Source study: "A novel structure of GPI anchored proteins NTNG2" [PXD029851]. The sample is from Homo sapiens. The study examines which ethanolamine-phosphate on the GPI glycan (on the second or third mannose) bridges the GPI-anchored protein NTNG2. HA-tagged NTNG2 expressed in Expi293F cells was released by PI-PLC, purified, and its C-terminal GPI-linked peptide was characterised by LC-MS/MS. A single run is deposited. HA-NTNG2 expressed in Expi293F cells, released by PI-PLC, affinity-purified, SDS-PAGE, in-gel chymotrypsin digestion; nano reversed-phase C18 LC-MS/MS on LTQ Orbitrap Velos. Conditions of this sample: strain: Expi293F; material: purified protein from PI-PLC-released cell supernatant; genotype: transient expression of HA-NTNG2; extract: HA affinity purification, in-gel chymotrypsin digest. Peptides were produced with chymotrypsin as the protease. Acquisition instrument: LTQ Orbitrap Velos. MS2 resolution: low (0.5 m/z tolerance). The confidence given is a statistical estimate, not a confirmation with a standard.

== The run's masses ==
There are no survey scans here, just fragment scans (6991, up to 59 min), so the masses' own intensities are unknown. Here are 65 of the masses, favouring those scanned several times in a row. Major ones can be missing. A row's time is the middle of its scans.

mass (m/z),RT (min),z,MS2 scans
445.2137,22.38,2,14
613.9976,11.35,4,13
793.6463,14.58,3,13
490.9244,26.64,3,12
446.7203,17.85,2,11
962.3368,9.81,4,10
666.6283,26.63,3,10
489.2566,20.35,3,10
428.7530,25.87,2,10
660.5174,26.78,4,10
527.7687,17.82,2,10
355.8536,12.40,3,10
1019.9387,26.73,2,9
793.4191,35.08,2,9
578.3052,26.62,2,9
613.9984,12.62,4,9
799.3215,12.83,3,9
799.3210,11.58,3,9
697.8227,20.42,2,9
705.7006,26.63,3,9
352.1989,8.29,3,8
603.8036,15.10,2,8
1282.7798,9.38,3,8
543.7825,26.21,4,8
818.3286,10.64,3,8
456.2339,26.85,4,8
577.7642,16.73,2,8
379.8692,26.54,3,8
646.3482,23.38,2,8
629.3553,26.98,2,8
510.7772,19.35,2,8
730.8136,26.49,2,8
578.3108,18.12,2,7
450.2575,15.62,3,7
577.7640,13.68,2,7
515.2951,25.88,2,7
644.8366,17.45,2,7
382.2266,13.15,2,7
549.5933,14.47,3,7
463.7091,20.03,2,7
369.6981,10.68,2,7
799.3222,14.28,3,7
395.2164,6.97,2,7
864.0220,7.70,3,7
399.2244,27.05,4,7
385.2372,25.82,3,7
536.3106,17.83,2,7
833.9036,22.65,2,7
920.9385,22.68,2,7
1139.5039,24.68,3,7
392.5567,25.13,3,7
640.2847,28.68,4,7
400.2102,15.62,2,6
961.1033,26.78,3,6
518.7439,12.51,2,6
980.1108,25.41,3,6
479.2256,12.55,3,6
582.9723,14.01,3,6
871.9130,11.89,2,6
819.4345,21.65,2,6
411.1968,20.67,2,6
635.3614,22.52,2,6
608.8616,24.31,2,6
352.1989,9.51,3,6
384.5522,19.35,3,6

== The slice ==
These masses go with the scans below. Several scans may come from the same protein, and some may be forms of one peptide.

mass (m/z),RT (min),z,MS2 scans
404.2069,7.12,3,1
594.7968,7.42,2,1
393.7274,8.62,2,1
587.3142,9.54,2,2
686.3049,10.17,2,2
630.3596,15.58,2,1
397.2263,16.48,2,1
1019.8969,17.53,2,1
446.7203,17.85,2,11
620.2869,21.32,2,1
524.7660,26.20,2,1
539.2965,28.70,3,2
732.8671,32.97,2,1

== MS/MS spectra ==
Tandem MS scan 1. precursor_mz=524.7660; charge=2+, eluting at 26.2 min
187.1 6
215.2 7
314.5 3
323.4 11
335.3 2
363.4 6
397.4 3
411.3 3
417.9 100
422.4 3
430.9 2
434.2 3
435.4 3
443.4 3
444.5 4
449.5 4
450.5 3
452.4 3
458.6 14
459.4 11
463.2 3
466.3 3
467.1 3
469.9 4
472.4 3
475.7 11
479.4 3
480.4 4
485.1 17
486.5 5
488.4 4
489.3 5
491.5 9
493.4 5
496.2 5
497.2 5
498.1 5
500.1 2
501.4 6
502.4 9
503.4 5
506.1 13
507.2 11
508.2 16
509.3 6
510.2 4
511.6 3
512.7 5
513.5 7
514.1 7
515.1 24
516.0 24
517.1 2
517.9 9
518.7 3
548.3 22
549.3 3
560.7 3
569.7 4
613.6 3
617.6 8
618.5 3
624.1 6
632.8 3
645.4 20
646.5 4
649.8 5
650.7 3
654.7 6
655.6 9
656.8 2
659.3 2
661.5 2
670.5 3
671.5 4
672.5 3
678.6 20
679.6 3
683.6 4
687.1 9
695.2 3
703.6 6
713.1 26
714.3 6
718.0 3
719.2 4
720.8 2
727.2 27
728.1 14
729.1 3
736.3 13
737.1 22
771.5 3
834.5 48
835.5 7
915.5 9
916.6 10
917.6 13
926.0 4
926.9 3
Ions assigned: none made
Best match: unknown

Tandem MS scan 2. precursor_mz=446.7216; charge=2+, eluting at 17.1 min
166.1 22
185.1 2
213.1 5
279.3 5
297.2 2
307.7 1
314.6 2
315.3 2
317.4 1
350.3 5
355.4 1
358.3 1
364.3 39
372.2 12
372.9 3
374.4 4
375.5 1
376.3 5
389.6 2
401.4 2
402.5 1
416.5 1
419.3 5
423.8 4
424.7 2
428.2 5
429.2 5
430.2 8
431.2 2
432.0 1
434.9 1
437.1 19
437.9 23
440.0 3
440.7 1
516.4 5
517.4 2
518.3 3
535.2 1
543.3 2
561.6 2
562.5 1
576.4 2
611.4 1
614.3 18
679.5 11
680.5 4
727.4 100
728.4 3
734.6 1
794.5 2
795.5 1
Ions assigned: y1 +F (166.1) | y2 +L (279.3) | y3 +A (350.3) | b5 (614.3) | b6 +L (727.4) | b6 2+ (364.3) | p-H2O 2+ (437.9) | b6 M+1 (728.4)
Best match: RC(+57.02)PEALF
Est. probability: 0.80
Competing matches: RC(+57.02)PEAIF (confidence 0.15)
Mass alone cannot separate the I and L versions.
Source protein: Actin, cytoplasmic 2 (ACTG1, P63261) (or a close relative)

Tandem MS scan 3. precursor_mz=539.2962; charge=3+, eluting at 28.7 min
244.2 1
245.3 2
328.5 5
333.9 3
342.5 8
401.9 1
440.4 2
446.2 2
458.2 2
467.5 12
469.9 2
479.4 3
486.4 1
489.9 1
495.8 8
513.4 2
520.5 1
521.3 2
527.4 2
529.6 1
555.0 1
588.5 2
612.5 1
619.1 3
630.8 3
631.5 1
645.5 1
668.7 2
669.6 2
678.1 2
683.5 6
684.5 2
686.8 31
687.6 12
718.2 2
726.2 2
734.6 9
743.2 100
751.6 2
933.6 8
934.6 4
Ions assigned: y8 (933.6) | y8 2+ (467.5) | y13 2+ (751.6) | b6 (683.5) | b6 2+ (342.5) | b10 2+ (588.5) | b13 2+ +PVL (743.2) | b8-H2O 2+ (446.2) | y12 2+ or b12 2+ (686.8) | b6 M+1 (684.5) | y8 M+1 (934.6)
Best match: NELRVAPEEHPVLL
Est. probability: 0.85
Competing matches: NELRVAPDEHPILL (confidence 0.15)
Another sequence also explains some of the peaks.
Source protein: Actin, cytoplasmic 2 (ACTG1, P63261) (or a close relative)

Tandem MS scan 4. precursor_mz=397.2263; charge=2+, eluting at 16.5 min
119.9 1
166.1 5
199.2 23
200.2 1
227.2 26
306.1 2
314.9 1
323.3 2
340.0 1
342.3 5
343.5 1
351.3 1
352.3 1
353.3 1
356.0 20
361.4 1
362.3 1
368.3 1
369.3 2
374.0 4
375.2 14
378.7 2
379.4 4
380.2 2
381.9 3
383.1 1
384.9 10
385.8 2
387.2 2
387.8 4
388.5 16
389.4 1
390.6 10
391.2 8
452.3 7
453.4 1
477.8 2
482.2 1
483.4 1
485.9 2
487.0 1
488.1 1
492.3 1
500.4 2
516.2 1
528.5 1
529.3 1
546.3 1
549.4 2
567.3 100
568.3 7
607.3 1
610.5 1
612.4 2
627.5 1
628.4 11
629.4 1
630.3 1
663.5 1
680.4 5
Ions assigned: y1 +F (166.1) | y4 +GTK (452.3) | y5 +D (567.3) | y6 +L (680.4) | b2 +LL (227.2) | b3 +D (342.3) | b6 +GTK (628.4) | a2 (199.2) | p-H2O 2+ (388.5) | y4 M+1 (453.4) | y5 M+1 (568.3) | b6 M+1 (629.4)
Best match: LLDGTKF
Est. probability: 0.95
Competing matches: -
Source protein: Peptidyl-prolyl cis-trans isomerase FKBP4 (FKBP4, Q02790)

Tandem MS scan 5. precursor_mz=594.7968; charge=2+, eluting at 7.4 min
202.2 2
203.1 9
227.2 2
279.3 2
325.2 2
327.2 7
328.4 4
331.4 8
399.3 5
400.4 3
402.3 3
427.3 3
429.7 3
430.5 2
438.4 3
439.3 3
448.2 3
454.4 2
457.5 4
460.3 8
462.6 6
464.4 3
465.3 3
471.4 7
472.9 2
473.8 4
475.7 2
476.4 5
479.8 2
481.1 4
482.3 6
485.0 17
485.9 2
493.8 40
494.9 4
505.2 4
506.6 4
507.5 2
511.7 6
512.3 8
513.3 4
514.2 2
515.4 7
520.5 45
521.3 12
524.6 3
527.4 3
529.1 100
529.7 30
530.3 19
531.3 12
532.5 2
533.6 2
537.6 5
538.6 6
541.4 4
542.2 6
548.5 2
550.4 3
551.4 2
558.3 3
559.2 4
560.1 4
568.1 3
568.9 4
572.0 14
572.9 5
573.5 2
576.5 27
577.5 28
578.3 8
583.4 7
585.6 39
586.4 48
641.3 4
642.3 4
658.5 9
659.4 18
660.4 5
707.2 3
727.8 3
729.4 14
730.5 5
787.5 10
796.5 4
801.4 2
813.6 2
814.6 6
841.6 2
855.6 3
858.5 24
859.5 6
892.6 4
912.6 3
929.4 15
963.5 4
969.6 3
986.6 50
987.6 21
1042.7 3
Ions assigned: y2 +AL (203.1) | y4 +AQ (402.3) | y6 +QK (658.5) | y7 +A (729.4) | y8 +E (858.5) | y9 +E (987.6) | b2 +SN (202.2) | b4 +EE (460.3) | b5 +A (531.3) | b6 +Q (659.4) | b7 +K (787.5) | b9 +AQ (986.6) | b9 2+ (493.8) | b10-H2O 2+ (520.5) | p-H2O 2+ (585.6) | b6 M+1 (660.4) | y7 M+1 (730.5) | y8 M+1 (859.5)
Best match: SNEEAQKAQAL
Est. probability: 0.99
Competing matches: -
Source protein: Peptidyl-prolyl cis-trans isomerase FKBP4 (FKBP4, Q02790)

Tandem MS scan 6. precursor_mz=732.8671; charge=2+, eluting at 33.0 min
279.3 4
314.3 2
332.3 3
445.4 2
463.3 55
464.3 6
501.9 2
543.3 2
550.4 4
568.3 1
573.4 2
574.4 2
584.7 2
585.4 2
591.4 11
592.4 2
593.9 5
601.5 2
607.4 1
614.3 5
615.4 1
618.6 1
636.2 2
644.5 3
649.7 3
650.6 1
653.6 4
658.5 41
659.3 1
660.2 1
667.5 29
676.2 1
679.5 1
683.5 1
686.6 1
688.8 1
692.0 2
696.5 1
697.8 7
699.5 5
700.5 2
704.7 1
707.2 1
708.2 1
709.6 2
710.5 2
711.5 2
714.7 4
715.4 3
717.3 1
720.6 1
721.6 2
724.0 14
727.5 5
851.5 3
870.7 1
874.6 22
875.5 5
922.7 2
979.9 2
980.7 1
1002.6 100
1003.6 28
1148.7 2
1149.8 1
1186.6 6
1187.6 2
Ions assigned: y2 +FL (279.3) | y4 +PS (463.3) | y5 +Q (591.4) | y7 +LF (851.5) | y10 +PEA (1148.7) | b4 (543.3) | b5 +A (614.3) | b6 +L (727.5) | b7 +F (874.6) | b8 +Q (1002.6) | b9 2+ +P (550.4) | b10 +S (1186.6) | b11 2+ +F (667.5) | y5-H2O (573.4) | b11-H2O 2+ (658.5) | a6 (699.5) | p-H2O 2+ (724.0) | y4 M+1 (464.3) | y5 M+1 (592.4) | b5 M+1 (615.4) | b7 M+1 (875.5) | b8 M+1 (1003.6) | y10 M+1 (1149.8) | b10 M+1 (1187.6)
Best match: RC(+57.02)PEALFQPSFL
Est. probability: 0.85
Competing matches: RC(+57.02)PEAIFQPSFL (confidence 0.10)
Mass alone cannot separate the I and L versions.
Source protein: Actin, cytoplasmic 2 (ACTG1, P63261) (or a close relative)

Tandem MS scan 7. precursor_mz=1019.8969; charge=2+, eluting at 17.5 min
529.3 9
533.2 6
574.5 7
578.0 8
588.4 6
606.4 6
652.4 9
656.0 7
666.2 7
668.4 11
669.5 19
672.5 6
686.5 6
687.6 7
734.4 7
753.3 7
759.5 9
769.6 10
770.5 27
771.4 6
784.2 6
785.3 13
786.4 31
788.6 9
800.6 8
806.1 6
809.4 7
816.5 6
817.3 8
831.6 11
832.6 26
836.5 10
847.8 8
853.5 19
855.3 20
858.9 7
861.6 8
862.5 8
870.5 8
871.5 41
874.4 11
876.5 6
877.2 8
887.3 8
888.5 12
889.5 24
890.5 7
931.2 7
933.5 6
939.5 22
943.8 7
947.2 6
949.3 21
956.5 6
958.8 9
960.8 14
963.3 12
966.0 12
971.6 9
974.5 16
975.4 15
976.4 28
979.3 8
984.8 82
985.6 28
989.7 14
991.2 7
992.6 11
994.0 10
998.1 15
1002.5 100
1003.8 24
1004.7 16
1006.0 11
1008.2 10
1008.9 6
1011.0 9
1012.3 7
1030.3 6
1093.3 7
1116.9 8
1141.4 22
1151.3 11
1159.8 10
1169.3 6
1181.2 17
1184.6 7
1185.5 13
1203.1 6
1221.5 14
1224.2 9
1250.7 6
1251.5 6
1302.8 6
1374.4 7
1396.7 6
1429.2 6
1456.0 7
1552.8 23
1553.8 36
Ions assigned: none made
Best match: not identified

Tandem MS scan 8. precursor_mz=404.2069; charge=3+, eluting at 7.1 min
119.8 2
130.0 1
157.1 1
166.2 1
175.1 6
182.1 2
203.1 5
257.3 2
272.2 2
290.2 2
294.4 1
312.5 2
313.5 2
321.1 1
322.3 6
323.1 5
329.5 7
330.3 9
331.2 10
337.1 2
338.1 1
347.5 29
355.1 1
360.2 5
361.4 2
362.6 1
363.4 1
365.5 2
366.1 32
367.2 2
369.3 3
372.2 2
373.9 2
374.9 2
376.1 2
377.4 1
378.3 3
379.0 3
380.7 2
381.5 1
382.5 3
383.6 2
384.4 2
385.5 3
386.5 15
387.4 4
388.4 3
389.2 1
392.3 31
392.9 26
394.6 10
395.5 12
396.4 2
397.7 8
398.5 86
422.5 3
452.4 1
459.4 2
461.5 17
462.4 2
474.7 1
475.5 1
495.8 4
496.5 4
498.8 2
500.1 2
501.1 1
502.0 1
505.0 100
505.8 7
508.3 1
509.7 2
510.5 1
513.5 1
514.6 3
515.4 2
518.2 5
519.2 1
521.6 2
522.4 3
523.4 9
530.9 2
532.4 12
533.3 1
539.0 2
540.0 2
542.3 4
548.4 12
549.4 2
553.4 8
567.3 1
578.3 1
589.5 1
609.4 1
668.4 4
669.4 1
Ions assigned: y5 2+ (347.5) | y7 2+ +LD (461.5) | y8 2+ +S (505.0) | y9 2+ +S (548.4) | y9 3+ (366.1) | b2 +DS (203.1) | b5 +SLD (518.2) | b8 2+ +RKD (459.4) | b9 2+ +K (523.4) | b7-H2O 2+ (392.9) | a2 (175.1) | p-H2O 3+ (398.5) | b5 M+1 (519.2)
Best match: DSSLDRKDKF
Est. probability: 0.99
Competing matches: -
Source protein: Peptidyl-prolyl cis-trans isomerase FKBP4 (FKBP4, Q02790)

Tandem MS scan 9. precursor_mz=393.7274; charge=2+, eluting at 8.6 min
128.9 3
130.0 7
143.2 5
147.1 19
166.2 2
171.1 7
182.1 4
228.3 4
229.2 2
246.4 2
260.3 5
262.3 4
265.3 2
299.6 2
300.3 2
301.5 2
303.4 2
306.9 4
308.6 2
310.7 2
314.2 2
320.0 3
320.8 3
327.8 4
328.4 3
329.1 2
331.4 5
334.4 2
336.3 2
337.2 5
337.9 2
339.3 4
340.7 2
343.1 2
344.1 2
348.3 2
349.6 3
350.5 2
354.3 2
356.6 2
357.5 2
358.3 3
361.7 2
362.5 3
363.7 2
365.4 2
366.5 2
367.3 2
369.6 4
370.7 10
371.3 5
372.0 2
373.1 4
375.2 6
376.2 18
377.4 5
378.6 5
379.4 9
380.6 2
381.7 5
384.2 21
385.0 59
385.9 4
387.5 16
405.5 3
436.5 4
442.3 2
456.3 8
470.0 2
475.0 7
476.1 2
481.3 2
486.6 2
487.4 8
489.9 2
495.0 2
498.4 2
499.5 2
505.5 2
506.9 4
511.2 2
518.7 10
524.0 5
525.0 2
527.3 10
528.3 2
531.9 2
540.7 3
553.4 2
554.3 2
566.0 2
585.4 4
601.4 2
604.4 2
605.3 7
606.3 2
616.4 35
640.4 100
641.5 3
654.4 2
Ions assigned: y1 +Q (147.1) | y2 +I (260.3) | y3 +A (331.4) | y4 +R (487.4) | y5 +E (616.4) | b2 +GL (171.1) | b4 +ER (456.3) | b5 +A (527.3) | b6 +I (640.4) | y3-NH3 (314.2) | a2 (143.2) | p-H2O 2+ (385.0) | b5 M+1 (528.3) | b6 M+1 (641.5)
Best match: GLERAIQ
Est. probability: 0.95
Competing matches: -
Source protein: Peptidyl-prolyl cis-trans isomerase FKBP4 (FKBP4, Q02790) (or a close relative)

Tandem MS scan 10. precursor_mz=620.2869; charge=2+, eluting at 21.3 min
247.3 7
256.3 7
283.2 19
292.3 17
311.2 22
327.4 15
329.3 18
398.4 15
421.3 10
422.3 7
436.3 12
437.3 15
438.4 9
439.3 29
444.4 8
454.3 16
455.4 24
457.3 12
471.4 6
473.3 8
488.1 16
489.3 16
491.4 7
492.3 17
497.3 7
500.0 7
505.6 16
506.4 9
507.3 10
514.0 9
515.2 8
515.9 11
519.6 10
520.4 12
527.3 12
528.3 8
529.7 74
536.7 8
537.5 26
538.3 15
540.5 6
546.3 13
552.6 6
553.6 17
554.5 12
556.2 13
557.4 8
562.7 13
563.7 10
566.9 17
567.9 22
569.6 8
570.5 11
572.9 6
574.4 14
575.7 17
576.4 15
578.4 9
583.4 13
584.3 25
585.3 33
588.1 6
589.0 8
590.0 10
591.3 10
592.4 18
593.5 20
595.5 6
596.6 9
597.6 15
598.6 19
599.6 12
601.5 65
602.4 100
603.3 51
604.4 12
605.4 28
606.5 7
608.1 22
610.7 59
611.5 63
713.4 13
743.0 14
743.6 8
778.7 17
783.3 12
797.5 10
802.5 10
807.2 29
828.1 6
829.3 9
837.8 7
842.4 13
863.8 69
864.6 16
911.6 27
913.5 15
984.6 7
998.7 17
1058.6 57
Ions assigned: y2 +FY (329.3) | y3 +Q (457.3) | y4 +Q (585.3) | y5 +Q (713.4) | y6 +E (842.4) | y7 +A (913.5) | y8 +A (984.6) | b3 +(+42.01)-AAA (256.3) | b4 +A (327.4) | b5 +A (398.4) | b6 +E (527.3) | b9 +QQQ (911.6) | b10 +F (1058.6) | y2-H2O (311.2) | y3-H2O (439.3) | p-H2O 2+ (611.5)
Best match: (+42.01)-AAAAAEQQQFY
Est. probability: 0.90
Competing matches: -
Source protein: Importin-5 (IPO5, O00410)

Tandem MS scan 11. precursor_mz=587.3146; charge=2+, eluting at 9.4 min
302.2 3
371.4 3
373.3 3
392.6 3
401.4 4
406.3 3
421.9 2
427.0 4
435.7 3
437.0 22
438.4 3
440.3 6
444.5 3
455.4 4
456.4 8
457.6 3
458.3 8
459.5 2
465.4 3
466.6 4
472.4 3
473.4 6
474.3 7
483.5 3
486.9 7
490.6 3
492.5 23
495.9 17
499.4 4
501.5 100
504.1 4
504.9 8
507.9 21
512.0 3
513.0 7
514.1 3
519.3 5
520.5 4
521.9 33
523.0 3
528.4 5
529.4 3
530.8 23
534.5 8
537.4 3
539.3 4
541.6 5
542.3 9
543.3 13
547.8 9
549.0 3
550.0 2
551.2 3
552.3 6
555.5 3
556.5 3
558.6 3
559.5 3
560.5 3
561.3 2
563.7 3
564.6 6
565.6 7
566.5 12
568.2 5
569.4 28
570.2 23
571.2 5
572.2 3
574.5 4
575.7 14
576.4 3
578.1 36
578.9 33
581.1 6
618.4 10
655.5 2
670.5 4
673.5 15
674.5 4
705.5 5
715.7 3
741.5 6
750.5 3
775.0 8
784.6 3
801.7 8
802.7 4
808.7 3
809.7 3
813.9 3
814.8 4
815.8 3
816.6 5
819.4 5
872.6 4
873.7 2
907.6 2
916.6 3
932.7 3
Ions assigned: y4 (458.3) | y6 +SK (673.5) | y7 +Q (801.7) | b4 (373.3) | b10 2+ (521.9) | y5-NH3 (569.4) | y9-H2O 2+ (492.5) | y8 2+ or b8 2+ (437.0) | y9 2+ or b5 (501.5) | p-H2O 2+ (578.1) | y6 M+1 (674.5) | y7 M+1 (802.7)
Best match: GDEAQSKRGIL
Est. probability: 0.99
Competing matches: -
Source protein: Actin, cytoplasmic 2 (ACTG1, P63261) (or a close relative)

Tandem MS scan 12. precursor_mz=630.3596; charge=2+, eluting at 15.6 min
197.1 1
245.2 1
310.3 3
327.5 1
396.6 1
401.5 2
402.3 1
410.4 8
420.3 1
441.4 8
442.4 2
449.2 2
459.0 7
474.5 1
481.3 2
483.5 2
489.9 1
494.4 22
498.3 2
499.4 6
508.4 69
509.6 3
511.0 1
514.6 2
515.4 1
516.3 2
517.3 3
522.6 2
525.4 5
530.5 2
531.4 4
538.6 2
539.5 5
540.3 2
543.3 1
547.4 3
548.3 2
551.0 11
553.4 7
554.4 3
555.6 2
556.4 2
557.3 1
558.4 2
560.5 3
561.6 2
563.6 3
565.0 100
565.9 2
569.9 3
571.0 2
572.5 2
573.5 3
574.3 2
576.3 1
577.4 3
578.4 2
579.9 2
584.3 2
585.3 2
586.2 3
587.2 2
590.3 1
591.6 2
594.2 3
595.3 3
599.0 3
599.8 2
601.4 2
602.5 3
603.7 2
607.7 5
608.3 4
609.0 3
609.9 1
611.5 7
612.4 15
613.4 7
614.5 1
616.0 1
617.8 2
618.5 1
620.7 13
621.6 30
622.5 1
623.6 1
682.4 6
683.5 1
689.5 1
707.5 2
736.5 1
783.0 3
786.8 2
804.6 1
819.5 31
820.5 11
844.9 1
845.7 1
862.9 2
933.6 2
Relative to scan 3, this peptide measures about 356.16 Da lighter. Recurring here: that scan's y8. Moved by the same mass, divided by the ion's charge: scan 3's b10 2+ to 410.4 (b7 2+ here), b13 2+ to 565.0 (b10 2+ here).
Ions assigned: y4 (441.4) | y8 (933.6) | b5 (553.4) | b6 +E (682.4) | b7 +H (819.5) | b7 2+ (410.4) | b9 2+ +PV (508.4) | b10 2+ +L (565.0) | b3-NH3 (310.3) | p-H2O 2+ (621.6) | y4 M+1 (442.4) | b5 M+1 (554.4) | b6 M+1 (683.5) | b7 M+1 (820.5)
Best match: RVAPEEHPVLL
Est. probability: 0.95
Competing matches: -
Source protein: Actin, cytoplasmic 2 (ACTG1, P63261) (or a close relative)

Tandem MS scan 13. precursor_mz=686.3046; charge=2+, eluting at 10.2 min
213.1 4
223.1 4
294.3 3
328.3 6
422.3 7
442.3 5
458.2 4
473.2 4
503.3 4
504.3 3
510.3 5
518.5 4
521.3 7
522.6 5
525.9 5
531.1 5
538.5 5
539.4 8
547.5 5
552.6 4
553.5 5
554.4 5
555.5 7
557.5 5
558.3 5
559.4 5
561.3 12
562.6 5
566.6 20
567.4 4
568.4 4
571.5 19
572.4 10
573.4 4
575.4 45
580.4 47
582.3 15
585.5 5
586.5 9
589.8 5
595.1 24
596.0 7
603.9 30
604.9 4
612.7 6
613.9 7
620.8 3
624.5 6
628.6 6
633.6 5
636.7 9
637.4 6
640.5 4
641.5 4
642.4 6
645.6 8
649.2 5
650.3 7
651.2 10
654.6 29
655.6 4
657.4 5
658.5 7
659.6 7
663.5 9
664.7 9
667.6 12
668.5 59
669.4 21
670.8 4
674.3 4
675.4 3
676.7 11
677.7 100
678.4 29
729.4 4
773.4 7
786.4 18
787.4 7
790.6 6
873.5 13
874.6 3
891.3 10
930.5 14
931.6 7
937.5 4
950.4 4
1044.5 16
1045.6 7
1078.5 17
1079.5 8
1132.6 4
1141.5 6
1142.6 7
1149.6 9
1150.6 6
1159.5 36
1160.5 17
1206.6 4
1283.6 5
Ions assigned: y2 +GF (223.1) | y3 +A (294.3) | y4 +K (422.3) | y5 +C(+57.02) (582.3) | y6 +M(+15.99) (729.4) | y7 +G (786.4) | y8 +S (873.5) | y9 +G (930.5) | y10 +N (1044.5) | y11 +D (1159.5) | y11 2+ (580.4) | y12 2+ +I (636.7) | b2 +VI (213.1) | b3 +D (328.3) | b4 +N (442.3) | b6 +GS (586.5) | b9 +GM(+15.99)C(+57.02) (950.4) | b10 +K (1078.5) | b11 +A (1149.6) | b11 2+ (575.4) | b12 +G (1206.6) | b12 2+ (603.9) | y11-H2O (1141.5) | b8-NH3 (773.4) | p-H2O 2+ (677.7) | y7 M+1 (787.4) | y8 M+1 (874.6) | y9 M+1 (931.6) | y10 M+1 (1045.6) | b10 M+1 (1079.5) | b11 M+1 (1150.6) | y11 M+1 (1160.5)
Best match: VIDNGSGM(+15.99)C(+57.02)KAGF
Est. probability: 0.99
Competing matches: -
Source protein: Actin, cytoplasmic 2 (ACTG1, P63261) (or a close relative)

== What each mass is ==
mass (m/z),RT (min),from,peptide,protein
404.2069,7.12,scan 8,DSSLDRKDKF,FKBP4
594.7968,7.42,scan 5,SNEEAQKAQAL,FKBP4
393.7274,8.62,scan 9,GLERAIQ,FKBP4 (or a close relative)
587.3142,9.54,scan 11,GDEAQSKRGIL,ACTG1 (or a close relative)
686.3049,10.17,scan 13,VIDNGSGM(+15.99)C(+57.02)KAGF,ACTG1 (or a close relative)
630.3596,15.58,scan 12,RVAPEEHPVLL,ACTG1 (or a close relative)
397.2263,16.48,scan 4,LLDGTKF,FKBP4
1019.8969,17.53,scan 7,unknown,-
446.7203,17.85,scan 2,RC(+57.02)PEALF (I or L uncertain),ACTG1 (or a close relative)
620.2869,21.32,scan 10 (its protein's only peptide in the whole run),(+42.01)-AAAAAEQQQFY,IPO5 (rests on one peptide)
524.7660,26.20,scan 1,unknown,-
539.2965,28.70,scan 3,NELRVAPEEHPVLL,ACTG1 (or a close relative)
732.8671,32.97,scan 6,RC(+57.02)PEALFQPSFL,ACTG1 (or a close relative)

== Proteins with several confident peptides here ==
- Scans 2, 3, 6, 11, 12 and 13: 6 peptides of Actin, cytoplasmic 2 (ACTG1, P63261). These scans cover residues 9-21, 55-65, 92-105 and 256-267 of its 375 residues. Each could also come from a close relative.
- Scans 4, 5, 8 and 9: 4 peptides of Peptidyl-prolyl cis-trans isomerase FKBP4 (FKBP4, Q02790). These scans cover residues 61-77, 203-209 and 307-317 of its 459 residues. 1 of the peptides could also come from a close relative.